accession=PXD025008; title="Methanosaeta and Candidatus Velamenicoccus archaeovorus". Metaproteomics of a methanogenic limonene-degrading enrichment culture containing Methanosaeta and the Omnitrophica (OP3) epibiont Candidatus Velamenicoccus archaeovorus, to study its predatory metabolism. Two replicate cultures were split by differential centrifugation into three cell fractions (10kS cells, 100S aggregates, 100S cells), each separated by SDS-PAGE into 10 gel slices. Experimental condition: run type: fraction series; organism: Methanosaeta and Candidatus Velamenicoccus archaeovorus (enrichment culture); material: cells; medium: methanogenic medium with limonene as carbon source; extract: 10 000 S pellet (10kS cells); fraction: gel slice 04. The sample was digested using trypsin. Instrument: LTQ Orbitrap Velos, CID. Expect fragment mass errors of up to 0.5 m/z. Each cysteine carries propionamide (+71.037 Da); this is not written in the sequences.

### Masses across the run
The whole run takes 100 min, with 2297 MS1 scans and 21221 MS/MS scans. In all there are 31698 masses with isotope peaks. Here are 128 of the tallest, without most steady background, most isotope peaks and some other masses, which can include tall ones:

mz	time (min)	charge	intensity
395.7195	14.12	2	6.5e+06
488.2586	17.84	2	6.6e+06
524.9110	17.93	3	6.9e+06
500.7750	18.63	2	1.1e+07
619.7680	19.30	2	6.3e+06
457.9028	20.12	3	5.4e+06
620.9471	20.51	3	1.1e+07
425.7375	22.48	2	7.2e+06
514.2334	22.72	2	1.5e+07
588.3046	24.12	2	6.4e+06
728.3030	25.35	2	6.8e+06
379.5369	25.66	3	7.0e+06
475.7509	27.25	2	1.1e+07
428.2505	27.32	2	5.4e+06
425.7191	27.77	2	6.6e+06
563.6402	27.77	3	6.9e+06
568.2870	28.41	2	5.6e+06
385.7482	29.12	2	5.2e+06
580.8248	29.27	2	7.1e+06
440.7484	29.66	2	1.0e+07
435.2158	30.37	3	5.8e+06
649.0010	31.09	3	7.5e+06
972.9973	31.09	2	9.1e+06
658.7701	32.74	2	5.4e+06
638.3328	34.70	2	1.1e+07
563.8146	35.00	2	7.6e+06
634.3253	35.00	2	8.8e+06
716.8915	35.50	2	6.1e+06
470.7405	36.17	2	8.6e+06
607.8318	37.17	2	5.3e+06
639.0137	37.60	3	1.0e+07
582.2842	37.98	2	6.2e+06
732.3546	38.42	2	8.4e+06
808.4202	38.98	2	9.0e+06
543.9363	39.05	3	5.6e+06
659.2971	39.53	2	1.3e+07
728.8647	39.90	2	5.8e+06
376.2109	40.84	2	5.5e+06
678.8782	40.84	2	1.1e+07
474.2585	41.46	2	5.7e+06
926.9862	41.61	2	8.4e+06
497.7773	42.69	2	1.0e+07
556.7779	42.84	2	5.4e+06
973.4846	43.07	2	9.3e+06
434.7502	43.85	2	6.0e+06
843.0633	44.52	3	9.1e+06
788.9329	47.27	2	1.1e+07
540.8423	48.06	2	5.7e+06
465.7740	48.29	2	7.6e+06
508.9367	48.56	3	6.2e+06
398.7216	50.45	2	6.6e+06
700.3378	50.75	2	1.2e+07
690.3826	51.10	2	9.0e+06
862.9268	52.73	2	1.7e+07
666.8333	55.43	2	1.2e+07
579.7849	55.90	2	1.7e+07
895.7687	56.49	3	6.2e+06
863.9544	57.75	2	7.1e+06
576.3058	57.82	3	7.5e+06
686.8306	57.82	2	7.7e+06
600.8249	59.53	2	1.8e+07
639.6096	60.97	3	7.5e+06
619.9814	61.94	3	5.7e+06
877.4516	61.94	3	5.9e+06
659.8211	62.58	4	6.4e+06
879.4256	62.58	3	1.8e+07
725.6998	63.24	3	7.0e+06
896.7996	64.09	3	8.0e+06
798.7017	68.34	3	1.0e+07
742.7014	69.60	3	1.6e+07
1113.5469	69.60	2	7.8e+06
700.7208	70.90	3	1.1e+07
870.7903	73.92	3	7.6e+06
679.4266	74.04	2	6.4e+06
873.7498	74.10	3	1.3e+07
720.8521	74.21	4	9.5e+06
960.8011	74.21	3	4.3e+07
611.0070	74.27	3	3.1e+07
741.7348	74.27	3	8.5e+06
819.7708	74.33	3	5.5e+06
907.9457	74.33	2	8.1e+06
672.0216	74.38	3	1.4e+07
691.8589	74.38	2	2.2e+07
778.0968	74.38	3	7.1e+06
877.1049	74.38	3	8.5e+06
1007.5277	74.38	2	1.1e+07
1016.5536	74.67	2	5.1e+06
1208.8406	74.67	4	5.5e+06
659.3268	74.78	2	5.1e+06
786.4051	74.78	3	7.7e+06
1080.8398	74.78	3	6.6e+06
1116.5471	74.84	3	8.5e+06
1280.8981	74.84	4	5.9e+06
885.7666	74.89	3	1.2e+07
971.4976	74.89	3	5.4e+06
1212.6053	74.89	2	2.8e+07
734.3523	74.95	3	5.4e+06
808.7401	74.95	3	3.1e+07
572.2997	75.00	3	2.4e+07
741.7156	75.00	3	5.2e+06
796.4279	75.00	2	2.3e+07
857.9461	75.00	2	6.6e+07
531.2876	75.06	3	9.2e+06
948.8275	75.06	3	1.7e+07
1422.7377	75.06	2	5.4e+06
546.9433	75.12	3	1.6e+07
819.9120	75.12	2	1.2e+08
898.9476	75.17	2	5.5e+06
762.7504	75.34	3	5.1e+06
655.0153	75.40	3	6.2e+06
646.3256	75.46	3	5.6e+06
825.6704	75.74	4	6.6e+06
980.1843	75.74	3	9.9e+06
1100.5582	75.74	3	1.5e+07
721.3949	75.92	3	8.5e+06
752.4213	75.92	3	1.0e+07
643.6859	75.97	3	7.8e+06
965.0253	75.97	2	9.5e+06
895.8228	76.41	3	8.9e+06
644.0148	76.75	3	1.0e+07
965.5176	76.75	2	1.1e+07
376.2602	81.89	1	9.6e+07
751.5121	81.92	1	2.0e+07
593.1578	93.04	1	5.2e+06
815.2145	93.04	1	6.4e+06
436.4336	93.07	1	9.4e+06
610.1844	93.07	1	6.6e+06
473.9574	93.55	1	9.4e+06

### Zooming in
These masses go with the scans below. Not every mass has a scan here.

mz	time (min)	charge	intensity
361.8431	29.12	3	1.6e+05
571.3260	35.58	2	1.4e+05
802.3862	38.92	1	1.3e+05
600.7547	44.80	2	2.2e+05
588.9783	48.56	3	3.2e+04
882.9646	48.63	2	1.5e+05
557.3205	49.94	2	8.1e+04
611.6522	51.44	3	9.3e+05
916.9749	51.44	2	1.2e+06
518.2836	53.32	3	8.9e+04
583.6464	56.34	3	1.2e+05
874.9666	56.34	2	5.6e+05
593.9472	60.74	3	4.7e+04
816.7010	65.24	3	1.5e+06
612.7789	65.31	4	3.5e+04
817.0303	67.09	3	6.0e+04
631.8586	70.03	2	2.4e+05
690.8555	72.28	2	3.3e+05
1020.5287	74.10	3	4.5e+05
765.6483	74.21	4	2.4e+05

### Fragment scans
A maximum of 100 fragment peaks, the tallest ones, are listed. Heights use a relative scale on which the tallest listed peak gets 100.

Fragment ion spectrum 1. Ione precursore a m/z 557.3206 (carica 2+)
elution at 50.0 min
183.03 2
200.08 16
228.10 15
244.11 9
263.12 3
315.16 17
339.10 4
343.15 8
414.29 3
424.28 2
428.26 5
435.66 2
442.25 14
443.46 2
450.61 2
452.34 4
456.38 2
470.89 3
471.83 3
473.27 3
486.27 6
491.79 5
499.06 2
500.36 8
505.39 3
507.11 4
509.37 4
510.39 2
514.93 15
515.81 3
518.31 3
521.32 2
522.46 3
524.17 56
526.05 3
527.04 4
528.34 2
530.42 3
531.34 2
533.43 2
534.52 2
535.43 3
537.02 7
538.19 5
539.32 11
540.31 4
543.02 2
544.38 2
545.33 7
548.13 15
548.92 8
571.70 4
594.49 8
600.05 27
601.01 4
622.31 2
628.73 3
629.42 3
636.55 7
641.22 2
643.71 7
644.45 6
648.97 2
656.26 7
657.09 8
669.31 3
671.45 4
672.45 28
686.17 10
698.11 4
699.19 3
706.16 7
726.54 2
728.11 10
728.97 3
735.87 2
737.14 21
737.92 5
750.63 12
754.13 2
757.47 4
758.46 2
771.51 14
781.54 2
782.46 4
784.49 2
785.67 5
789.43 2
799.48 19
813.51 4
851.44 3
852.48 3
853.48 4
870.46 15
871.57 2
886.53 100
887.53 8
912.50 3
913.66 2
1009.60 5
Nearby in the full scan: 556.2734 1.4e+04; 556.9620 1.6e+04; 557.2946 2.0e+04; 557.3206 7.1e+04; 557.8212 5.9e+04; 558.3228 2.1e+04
Peak annotations: 244.11 y2, 428.26 y4, 672.45 y6, 771.51 y7, 886.53 y8, 228.10 b2, 343.15 b3, 442.25 b4, 799.48 b7, 870.46 b8, 669.31 b6-NH3, 782.46 b7-NH3, 853.48 b8-NH3, 200.08 a2, 414.29 a4, 315.16 y3 or a3, 548.13 precursor-H2O^2+, 871.57 b8 13C, 887.53 y8 13C
Rank 1: NIDVIMIAPK
Reliability: high, 99%

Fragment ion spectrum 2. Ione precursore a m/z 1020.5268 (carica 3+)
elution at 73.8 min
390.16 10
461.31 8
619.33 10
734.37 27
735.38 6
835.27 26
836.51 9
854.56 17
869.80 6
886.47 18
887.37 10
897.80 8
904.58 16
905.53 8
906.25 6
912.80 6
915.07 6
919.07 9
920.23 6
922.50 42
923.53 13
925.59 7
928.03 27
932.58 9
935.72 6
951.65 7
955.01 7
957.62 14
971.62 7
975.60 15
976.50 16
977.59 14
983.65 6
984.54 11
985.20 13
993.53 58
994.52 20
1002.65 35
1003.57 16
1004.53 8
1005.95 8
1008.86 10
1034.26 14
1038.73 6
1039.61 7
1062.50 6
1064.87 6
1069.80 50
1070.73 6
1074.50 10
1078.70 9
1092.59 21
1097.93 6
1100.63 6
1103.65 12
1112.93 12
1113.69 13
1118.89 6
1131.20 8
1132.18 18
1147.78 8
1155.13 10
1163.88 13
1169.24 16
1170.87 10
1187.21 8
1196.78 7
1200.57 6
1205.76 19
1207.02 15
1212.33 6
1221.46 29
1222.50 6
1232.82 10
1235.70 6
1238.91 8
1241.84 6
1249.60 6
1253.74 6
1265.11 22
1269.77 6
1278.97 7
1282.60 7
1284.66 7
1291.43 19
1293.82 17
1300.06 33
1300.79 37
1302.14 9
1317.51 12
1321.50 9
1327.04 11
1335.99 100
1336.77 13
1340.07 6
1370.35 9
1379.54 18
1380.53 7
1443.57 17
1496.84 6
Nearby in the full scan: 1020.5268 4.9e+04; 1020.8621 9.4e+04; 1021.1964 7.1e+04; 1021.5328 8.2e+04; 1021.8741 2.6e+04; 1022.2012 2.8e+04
Peak annotations: 390.16 y3, 461.31 y4, 619.33 y6, 734.37 y7, 922.50 y9, 993.53 y10, 1092.59 y11, 1205.76 y12, 904.58 y18^2+, 1103.65 y22^2+, 854.56 b8, 925.59 b9, 1038.73 b10, 1496.84 b14, 928.03 b18^2+, 984.54 b19^2+, 1034.26 b20^2+, 1069.80 b21^2+, 1163.88 b23^2+, 1221.46 b24^2+, 1300.06 b26^2+, 1335.99 b27^2+, 1379.54 b28^2+, 1443.57 b29^2+, 976.50 y10-NH3, 1002.65 y20-H2O^2+, 1235.70 b12-NH3, 919.07 b18-H2O^2+, 1212.33 b24-H2O^2+, 1291.43 b26-H2O^2+, 1370.35 b28-H2O^2+, 975.60 b19-H2O^2+ or y10-H2O, 735.38 y7 13C, 923.53 y9 13C, 994.52 y10 13C
Rank 1: KIIELTGVAIDVEDDGSVLVASTDSAASQR
Reliability: high, 99%

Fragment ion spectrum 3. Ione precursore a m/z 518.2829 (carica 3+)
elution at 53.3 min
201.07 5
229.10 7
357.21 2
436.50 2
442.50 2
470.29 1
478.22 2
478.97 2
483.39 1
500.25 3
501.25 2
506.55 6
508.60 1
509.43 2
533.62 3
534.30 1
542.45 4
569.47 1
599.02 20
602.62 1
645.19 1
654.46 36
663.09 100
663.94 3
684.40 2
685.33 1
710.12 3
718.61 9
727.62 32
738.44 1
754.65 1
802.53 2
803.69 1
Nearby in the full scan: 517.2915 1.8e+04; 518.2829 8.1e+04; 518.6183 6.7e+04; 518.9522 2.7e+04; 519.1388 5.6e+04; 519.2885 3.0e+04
Peak annotations: 684.40 y5, 478.22 y8^2+, 542.45 y9^2+, 599.02 y10^2+, 663.09 y11^2+, 727.62 y12^2+, 229.10 b2, 718.61 y12-H2O^2+, 201.07 a2, 685.33 y5 13C
Rank 1: VEQLQASIDFFKK
Reliability: high, 99%

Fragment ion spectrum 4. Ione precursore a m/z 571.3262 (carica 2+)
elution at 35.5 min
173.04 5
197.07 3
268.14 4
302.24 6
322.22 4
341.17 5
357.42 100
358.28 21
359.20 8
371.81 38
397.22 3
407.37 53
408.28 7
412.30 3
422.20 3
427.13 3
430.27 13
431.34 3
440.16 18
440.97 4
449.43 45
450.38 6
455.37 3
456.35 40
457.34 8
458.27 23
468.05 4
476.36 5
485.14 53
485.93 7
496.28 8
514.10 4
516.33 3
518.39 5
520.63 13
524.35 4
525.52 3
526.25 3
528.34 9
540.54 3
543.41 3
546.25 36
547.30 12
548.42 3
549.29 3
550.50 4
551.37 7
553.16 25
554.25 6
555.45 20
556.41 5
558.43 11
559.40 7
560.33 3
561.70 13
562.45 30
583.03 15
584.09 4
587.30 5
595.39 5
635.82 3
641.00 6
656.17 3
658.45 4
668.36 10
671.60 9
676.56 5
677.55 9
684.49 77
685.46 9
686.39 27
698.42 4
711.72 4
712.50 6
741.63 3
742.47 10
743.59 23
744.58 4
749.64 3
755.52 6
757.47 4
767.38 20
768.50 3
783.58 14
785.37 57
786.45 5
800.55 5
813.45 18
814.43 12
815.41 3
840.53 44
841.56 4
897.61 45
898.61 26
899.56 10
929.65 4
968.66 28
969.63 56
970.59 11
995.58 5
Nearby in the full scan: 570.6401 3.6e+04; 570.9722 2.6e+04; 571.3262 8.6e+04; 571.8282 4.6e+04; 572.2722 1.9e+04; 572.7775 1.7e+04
Peak annotations: 357.42 y3, 456.35 y4, 555.45 y5, 684.49 y6, 783.58 y7, 840.53 y8, 969.63 y9, 485.14 y9^2+, 302.24 b3, 458.27 b5, 587.30 b6, 686.39 b7, 785.37 b8, 995.58 b10, 341.17 b4-H2O, 668.36 b7-H2O, 767.38 b8-H2O, 430.27 a5, 757.47 a8, 562.45 precursor-H2O^2+, 358.28 y3 13C, 457.34 y4 13C, 556.41 y5 13C, 685.46 y6 13C, 768.50 b8-H2O 13C, 786.45 b8 13C, 841.56 y8 13C, 970.59 y9 13C
Rank 1: TAEGVEVVPLK
Reliability: high, 99%

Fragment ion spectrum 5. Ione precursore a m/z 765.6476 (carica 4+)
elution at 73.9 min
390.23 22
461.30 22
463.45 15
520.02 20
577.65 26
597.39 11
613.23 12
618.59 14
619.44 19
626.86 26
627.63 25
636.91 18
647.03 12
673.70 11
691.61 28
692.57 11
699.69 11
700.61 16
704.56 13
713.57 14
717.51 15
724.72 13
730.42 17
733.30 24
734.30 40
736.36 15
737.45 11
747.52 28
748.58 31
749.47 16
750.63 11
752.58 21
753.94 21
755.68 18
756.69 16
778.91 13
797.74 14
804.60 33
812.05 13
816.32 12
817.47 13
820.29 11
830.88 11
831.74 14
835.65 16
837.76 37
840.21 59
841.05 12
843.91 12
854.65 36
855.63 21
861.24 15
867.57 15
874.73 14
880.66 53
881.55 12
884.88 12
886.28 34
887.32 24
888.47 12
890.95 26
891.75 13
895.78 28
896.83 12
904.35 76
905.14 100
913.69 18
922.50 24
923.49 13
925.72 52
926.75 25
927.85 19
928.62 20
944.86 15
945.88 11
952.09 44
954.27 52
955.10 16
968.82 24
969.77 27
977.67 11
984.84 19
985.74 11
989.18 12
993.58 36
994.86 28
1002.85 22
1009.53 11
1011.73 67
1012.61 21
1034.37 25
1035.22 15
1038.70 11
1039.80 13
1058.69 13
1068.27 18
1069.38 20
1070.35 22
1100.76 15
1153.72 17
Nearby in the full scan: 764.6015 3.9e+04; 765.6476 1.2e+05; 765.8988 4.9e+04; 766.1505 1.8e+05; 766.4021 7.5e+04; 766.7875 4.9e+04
Same neutral mass as scan 2, at another charge and at about the same time. Shared peaks include that scan's b20^2+, y3, y4, y6, y7, y9, y10 and y18^2+.
Peak annotations: 390.23 y3, 461.30 y4, 619.44 y6, 734.30 y7, 922.50 y9, 993.58 y10, 840.21 y17^2+, 904.35 y18^2+, 954.27 y19^2+, 1011.73 y20^2+, 1068.27 y21^2+, 597.39 b5, 755.68 b7, 854.65 b8, 925.72 b9, 1038.70 b10, 1153.72 b11, 984.84 b19^2+, 1034.37 b20^2+, 855.63 b8 13C, 923.49 y9 13C, 926.75 b9 13C
Rank 1: KIIELTGVAIDVEDDGSVLVASTDSAASQR
Reliability: high, 99%

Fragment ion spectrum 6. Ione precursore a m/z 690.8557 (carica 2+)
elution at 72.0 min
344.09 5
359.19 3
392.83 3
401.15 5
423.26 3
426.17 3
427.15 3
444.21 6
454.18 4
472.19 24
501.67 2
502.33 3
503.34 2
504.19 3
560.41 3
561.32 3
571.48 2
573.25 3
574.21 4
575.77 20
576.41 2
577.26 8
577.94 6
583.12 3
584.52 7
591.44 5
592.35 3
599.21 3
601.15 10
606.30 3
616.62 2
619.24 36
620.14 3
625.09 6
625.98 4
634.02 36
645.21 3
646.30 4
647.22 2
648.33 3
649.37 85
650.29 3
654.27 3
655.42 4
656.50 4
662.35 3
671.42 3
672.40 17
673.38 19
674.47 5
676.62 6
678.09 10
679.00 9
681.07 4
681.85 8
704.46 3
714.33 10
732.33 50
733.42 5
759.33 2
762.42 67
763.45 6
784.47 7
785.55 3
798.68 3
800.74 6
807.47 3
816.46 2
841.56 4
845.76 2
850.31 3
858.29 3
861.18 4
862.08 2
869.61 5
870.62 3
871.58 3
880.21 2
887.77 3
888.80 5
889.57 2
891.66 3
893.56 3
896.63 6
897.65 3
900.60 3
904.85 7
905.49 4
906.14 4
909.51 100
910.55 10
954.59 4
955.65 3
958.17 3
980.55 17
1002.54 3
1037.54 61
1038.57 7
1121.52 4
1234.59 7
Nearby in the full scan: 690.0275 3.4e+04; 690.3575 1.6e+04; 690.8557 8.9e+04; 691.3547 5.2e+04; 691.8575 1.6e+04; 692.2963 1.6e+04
Peak annotations: 423.26 y3, 649.37 y5, 762.42 y6, 909.51 y7, 980.55 y8, 1037.54 y9, 575.77 y10^2+, 344.09 b3, 401.15 b4, 472.19 b5, 619.24 b6, 732.33 b7, 1121.52 b10, 1234.59 b11, 454.18 b5-H2O, 601.15 b6-H2O, 714.33 b7-H2O, 444.21 a5, 681.85 precursor-H2O^2+, 620.14 b6 13C, 650.29 y5 13C, 733.42 b7 13C, 763.45 y6 13C, 910.55 y7 13C, 1038.57 y9 13C
Rank 1: DDIGAFLPEYLK
Reliability: high, 99%

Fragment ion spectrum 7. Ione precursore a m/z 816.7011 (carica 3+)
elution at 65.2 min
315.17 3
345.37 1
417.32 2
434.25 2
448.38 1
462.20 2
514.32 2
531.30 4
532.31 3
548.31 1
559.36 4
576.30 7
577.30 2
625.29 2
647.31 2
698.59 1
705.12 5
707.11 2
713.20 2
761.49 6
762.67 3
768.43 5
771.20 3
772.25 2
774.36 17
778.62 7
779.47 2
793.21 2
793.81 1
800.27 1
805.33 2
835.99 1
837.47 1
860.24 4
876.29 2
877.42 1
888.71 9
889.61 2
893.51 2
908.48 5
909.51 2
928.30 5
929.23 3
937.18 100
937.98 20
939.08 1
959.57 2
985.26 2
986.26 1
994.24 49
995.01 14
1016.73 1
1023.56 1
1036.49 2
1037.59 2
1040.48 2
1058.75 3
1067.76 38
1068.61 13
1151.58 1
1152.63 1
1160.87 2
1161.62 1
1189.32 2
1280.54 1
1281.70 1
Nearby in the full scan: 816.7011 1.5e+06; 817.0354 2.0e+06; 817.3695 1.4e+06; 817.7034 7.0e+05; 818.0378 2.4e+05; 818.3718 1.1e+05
Peak annotations: 417.32 y3, 761.49 y6, 908.48 y7, 1036.49 y8, 705.12 y11^2+, 778.62 y12^2+, 888.71 y14^2+, 937.18 y15^2+, 994.24 y16^2+, 1067.76 y17^2+, 774.36 y18^3+, 1189.32 y19^2+, 315.17 b3, 893.51 b8, 707.11 b12^2+, 559.36 b5-NH3, 434.25 a4, 762.67 y6 13C, 909.51 y7 13C, 1037.59 y8 13C
Rank 1: AGWFNPGYFKEDQFNDDLER
Reliability: high, 99%

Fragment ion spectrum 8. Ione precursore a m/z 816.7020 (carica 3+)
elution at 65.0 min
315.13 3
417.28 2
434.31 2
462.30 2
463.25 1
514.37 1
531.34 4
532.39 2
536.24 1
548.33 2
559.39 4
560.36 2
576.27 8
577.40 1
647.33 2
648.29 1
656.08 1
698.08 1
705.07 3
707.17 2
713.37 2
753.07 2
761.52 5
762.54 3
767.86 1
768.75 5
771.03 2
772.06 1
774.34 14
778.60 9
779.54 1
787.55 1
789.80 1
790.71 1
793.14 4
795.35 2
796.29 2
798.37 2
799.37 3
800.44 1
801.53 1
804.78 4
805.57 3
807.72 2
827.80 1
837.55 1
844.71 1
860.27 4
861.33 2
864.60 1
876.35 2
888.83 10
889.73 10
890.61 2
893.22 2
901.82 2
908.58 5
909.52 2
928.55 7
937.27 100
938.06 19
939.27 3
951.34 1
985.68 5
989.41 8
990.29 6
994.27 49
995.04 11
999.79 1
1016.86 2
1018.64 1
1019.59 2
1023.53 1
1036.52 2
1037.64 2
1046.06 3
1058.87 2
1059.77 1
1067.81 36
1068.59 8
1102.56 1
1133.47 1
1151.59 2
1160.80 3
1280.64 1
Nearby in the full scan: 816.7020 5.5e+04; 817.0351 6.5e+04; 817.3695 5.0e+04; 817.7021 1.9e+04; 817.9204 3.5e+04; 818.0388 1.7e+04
Same precursor as scan 7 and at about the same time. The peaks in common include scan 7's y8, y11^2+, y12^2+, y14^2+, y15^2+, y16^2+, y17^2+ and y18^3+.
Peak annotations: 647.33 y5, 761.52 y6, 908.58 y7, 1036.52 y8, 705.07 y11^2+, 778.60 y12^2+, 860.27 y13^2+, 888.83 y14^2+, 937.27 y15^2+, 994.27 y16^2+, 1067.81 y17^2+, 1160.80 y18^2+, 774.34 y18^3+, 315.13 b3, 462.30 b4, 771.03 b13^2+, 559.39 b5-NH3, 560.36 b5-NH3 13C, 648.29 y5 13C, 762.54 y6 13C, 909.52 y7 13C, 1037.64 y8 13C
Rank 1: AGWFNPGYFKEDQFNDDLER
Reliability: high, 99%

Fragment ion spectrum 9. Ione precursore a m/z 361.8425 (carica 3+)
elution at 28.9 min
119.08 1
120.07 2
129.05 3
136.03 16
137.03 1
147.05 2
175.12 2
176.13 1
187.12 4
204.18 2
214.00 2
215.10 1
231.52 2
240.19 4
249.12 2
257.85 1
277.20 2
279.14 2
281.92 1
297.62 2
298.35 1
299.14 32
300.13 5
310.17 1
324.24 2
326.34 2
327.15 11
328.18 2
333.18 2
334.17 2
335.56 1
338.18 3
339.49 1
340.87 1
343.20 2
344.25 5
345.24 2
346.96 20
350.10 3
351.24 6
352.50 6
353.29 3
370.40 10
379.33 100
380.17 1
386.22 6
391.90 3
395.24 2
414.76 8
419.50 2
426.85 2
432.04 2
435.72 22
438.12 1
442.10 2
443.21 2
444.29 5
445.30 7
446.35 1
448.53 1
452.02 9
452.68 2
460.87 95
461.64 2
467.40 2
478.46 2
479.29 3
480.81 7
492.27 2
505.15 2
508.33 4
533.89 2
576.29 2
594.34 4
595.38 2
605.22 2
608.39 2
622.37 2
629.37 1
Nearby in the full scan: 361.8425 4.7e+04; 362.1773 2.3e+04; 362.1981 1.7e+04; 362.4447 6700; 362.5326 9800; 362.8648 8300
Peak annotations: none made
Rank 1: not identified

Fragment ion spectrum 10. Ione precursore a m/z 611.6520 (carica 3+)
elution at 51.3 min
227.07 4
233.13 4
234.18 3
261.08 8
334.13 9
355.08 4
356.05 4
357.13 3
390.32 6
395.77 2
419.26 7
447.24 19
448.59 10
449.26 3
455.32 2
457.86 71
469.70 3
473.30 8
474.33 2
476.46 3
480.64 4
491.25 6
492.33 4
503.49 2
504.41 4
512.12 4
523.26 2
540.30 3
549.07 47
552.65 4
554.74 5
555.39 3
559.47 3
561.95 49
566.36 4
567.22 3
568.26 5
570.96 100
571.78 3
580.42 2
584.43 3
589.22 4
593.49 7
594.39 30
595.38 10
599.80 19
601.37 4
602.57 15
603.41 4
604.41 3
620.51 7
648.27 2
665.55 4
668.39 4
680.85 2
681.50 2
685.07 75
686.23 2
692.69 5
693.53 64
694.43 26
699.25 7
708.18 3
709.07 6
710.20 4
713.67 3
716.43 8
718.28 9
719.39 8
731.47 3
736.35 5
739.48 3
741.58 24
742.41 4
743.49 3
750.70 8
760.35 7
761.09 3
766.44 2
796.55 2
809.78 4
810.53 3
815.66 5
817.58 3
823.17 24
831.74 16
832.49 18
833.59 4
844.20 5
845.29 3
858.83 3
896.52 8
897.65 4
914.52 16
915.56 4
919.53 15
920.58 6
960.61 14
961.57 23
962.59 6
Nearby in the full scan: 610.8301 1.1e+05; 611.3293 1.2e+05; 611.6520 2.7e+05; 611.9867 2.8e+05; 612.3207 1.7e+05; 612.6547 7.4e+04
Peak annotations: 473.30 y4, 601.37 y5, 716.43 y6, 914.52 y8, 457.86 y8^2+, 570.96 y10^2+, 334.13 b3, 447.24 b4, 594.39 b5, 693.53 b6, 919.53 b8, 455.32 y4-H2O, 561.95 y10-H2O^2+, 685.07 y12-H2O^2+, 741.58 y13-H2O^2+, 823.17 y14-H2O^2+, 474.33 y4 13C, 595.38 b5 13C, 694.43 b6 13C, 915.56 y8 13C, 920.58 b8 13C
Rank 1: VAYIFVPEPTDQPTQK
Reliability: high, 99%

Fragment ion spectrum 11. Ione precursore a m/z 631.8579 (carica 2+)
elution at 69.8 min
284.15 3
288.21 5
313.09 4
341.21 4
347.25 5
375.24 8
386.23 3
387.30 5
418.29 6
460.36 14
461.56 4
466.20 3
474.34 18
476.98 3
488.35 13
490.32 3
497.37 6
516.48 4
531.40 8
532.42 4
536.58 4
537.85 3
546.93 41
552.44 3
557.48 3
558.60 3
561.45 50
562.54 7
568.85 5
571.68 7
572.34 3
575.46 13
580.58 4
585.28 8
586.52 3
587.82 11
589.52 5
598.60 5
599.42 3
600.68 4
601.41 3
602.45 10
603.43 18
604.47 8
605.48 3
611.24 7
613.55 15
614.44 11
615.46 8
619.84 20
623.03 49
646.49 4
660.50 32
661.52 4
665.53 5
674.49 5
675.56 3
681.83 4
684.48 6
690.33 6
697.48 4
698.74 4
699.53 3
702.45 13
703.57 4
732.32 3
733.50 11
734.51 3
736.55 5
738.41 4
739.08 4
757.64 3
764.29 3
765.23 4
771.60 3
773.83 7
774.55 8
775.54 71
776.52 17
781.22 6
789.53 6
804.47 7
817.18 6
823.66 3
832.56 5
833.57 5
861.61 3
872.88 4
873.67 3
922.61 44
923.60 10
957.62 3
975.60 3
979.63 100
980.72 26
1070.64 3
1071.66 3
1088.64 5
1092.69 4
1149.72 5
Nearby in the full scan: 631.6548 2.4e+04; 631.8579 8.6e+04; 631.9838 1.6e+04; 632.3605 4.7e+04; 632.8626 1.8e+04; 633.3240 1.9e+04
Peak annotations: 288.21 y2, 387.30 y3, 474.34 y4, 561.45 y5, 660.50 y6, 775.54 y7, 922.61 y8, 979.63 y9, 1092.69 y10, 546.93 y10^2+, 1149.72 y11, 488.35 b5, 603.43 b6, 702.45 b7, 789.53 b8, 975.60 b10, 1088.64 b11, 684.48 b7-H2O, 957.62 b10-H2O, 1070.64 b11-H2O, 460.36 a5, 575.46 y11^2+ or a6, 623.03 precursor-H2O^2+, 562.54 y5 13C, 604.47 b6 13C, 661.52 y6 13C, 703.57 b7 13C, 776.52 y7 13C, 923.60 y8 13C, 980.72 y9 13C, 1071.66 b11-H2O 13C
Rank 1: LGIGFDVSSVLR
Reliability: high, 99%

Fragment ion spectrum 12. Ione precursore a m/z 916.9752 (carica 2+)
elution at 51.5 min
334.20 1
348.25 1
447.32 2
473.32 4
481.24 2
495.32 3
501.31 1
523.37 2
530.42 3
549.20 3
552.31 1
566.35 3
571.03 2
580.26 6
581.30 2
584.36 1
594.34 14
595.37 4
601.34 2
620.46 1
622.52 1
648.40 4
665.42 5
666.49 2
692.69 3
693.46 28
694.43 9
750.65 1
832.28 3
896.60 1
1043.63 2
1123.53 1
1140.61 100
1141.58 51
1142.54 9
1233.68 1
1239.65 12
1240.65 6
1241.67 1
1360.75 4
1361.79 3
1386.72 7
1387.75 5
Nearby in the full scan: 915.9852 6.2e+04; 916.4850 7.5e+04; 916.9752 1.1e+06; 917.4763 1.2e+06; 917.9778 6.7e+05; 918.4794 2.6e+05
Same neutral mass as scan 10, at another charge and at about the same time. The peaks in common include scan 10's b3, b4, b5, b6, y4 and y5.
Peak annotations: 473.32 y4, 601.34 y5, 1043.63 y9, 1140.61 y10, 1239.65 y11, 1386.72 y12, 334.20 b3, 447.32 b4, 594.34 b5, 693.46 b6, 1360.75 b12, 566.35 a5, 665.42 a6, 595.37 b5 13C, 694.43 b6 13C, 1141.58 y10 13C, 1240.65 y11 13C, 1361.79 b12 13C, 1387.75 y12 13C
Rank 1: VAYIFVPEPTDQPTQK
Reliability: high, 99%

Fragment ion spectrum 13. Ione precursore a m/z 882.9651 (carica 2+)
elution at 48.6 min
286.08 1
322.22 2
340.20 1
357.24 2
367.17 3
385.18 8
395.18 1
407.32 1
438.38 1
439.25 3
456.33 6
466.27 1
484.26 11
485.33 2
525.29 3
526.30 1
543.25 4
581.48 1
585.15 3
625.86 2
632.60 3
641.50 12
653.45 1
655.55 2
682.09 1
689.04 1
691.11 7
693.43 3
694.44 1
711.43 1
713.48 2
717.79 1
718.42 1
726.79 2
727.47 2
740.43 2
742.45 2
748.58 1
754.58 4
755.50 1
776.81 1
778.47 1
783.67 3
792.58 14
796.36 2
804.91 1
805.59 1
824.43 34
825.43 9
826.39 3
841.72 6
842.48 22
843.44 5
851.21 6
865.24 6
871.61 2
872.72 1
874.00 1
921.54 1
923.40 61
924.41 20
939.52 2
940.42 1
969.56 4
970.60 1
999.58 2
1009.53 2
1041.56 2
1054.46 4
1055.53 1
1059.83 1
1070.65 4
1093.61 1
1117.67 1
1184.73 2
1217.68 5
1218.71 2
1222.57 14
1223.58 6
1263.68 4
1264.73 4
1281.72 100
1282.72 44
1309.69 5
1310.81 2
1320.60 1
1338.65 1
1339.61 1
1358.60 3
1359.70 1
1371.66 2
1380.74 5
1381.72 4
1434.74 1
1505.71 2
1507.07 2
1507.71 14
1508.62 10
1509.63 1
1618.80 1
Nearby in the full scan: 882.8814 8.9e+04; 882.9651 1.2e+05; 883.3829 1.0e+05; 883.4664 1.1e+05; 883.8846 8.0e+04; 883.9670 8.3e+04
Peak annotations: 740.43 y6, 969.56 y8, 1070.65 y9, 1281.72 y11, 641.50 y11^2+, 1380.74 y12, 691.11 y12^2+, 385.18 b4, 484.26 b5, 796.36 b8, 1358.60 b13, 1263.68 y11-H2O, 1264.73 y11-NH3, 367.17 b4-H2O, 456.33 a5, 824.43 y7-NH3 or y15-H2O^2+, 485.33 b5 13C, 970.60 y8 13C, 1282.72 y11 13C, 1359.70 b13 13C, 1381.72 y12 13C
Rank 1: VGVEVPNTQTSM[+15.9949]VFLK
Reliability: high, 99%

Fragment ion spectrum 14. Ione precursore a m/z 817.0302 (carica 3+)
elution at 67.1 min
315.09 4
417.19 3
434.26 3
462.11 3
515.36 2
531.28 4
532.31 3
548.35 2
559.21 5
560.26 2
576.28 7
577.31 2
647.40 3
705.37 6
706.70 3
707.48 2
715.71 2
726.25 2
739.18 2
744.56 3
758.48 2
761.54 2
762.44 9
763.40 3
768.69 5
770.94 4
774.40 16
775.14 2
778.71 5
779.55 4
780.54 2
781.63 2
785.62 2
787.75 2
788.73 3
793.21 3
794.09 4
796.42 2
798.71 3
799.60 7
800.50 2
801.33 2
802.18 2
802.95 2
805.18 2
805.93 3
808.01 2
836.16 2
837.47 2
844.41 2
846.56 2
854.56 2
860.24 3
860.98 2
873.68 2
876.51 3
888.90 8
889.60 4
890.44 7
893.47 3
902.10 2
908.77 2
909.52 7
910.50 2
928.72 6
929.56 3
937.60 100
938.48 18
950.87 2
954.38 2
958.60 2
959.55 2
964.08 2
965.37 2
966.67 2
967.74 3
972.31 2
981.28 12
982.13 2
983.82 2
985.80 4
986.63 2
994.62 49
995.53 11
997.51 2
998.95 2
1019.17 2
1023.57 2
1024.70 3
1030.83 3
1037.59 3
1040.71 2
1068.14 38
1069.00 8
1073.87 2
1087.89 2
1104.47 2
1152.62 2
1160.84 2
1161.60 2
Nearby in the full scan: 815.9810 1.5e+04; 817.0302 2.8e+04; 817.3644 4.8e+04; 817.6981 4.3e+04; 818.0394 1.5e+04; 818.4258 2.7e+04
Compared with scan 8, the neutral mass is about 0.98 Da heavier. The peaks in common include that scan's b3, y5, y11^2+, y15^2+, y16^2+, y17^2+ and y18^3+.
Peak annotations: 417.19 y3, 647.40 y5, 762.44 y6, 909.52 y7, 1037.59 y8, 705.37 y11^2+, 937.60 y15^2+, 994.62 y16^2+, 1068.14 y17^2+, 774.40 y18^3+, 315.09 b3, 893.47 b8, 763.40 y6 13C, 910.50 y7 13C
Rank 1: AGWFNPGYFKEDQFN[+0.9840]DDLER
Reliability: high, 98%

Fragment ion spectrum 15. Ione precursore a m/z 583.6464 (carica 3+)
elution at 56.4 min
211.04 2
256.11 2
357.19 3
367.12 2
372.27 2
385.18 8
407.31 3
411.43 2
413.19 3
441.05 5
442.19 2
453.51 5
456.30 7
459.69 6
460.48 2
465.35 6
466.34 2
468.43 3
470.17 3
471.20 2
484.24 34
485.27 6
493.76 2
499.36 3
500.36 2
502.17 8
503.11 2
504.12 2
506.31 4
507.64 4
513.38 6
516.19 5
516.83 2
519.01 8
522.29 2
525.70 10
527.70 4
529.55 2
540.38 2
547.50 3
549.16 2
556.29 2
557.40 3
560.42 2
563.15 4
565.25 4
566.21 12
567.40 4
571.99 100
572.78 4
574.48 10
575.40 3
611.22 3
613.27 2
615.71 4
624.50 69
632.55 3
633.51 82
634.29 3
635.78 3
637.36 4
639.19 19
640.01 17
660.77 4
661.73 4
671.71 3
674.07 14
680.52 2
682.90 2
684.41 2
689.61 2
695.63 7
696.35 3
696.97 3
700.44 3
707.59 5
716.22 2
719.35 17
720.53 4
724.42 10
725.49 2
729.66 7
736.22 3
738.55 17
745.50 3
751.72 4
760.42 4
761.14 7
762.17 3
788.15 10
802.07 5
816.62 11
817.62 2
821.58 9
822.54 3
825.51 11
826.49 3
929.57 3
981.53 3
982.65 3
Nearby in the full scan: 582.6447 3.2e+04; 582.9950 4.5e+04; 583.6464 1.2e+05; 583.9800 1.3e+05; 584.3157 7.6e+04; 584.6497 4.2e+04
Against scan 13, the neutral mass is about 16.00 Da lighter. The peaks in common include scan 13's b4 and b5. Shifted by that mass, divided by the ion's charge: that scan's y6 to 724.42, y11^2+ to 633.51, y12^2+ to 682.90.
Peak annotations: 407.31 y3, 506.31 y4, 637.36 y5, 724.42 y6, 825.51 y7, 633.51 y11^2+, 682.90 y12^2+, 256.11 b3, 385.18 b4, 484.24 b5, 519.01 y9-H2O^2+, 624.50 y11-H2O^2+, 674.07 y12-H2O^2+, 738.55 y13-H2O^2+, 788.15 y14-H2O^2+, 816.62 y15-H2O^2+, 485.27 b5 13C, 725.49 y6 13C, 826.49 y7 13C
Rank 1: VGVEVPNTQTSMVFLK
Reliability: high, 99%

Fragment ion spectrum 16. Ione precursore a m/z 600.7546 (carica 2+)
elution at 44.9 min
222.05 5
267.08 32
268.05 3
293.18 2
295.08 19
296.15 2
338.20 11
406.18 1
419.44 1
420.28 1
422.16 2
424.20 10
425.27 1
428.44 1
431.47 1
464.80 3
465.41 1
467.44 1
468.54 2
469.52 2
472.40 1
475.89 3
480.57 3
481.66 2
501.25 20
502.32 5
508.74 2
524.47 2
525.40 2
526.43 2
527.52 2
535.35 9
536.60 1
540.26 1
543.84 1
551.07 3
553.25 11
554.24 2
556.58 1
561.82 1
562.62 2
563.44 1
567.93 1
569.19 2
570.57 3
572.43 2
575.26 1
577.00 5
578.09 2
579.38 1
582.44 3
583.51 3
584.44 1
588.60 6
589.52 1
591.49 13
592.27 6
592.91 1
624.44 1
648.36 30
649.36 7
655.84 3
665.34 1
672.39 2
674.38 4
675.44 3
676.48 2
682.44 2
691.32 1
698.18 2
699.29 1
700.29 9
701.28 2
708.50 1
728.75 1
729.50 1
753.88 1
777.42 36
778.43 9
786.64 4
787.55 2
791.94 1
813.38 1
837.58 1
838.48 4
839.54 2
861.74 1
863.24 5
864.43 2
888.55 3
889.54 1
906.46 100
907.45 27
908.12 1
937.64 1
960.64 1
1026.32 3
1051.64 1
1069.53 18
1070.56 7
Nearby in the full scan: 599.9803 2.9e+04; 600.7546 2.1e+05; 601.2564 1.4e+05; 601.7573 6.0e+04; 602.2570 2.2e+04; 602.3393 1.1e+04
Peak annotations: 338.20 y2, 501.25 y3, 648.36 y4, 777.42 y5, 906.46 y6, 1069.53 y7, 295.08 b2, 424.20 b3, 553.25 b4, 700.29 b5, 863.24 b6, 1026.32 b7, 888.55 y6-H2O, 682.44 b5-H2O, 267.08 a2, 535.35 y7^2+ or b4-H2O, 425.27 b3 13C, 502.32 y3 13C, 554.24 b4 13C, 649.36 y4 13C, 701.28 b5 13C, 778.43 y5 13C, 864.43 b6 13C, 889.54 y6-H2O 13C, 907.45 y6 13C, 1070.56 y7 13C
Rank 1: MYEEFYYR
Reliability: high, 99%

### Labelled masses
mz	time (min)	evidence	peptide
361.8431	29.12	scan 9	not assigned
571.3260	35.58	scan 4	TAEGVEVVPLK
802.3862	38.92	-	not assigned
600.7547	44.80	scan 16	MYEEFYYR
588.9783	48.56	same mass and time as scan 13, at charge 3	VGVEVPNTQTSM[+15.9949]VFLK
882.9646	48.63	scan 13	VGVEVPNTQTSM[+15.9949]VFLK
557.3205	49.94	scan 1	NIDVIMIAPK
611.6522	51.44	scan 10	VAYIFVPEPTDQPTQK
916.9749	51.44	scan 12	VAYIFVPEPTDQPTQK
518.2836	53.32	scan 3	VEQLQASIDFFKK
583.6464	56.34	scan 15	VGVEVPNTQTSMVFLK
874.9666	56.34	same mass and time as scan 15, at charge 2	VGVEVPNTQTSMVFLK
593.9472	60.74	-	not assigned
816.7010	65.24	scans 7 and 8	AGWFNPGYFKEDQFNDDLER
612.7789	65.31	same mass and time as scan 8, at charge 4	AGWFNPGYFKEDQFNDDLER
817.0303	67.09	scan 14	AGWFNPGYFKEDQFN[+0.9840]DDLER
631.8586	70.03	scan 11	LGIGFDVSSVLR
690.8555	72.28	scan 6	DDIGAFLPEYLK
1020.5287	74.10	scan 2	KIIELTGVAIDVEDDGSVLVASTDSAASQR
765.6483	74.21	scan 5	KIIELTGVAIDVEDDGSVLVASTDSAASQR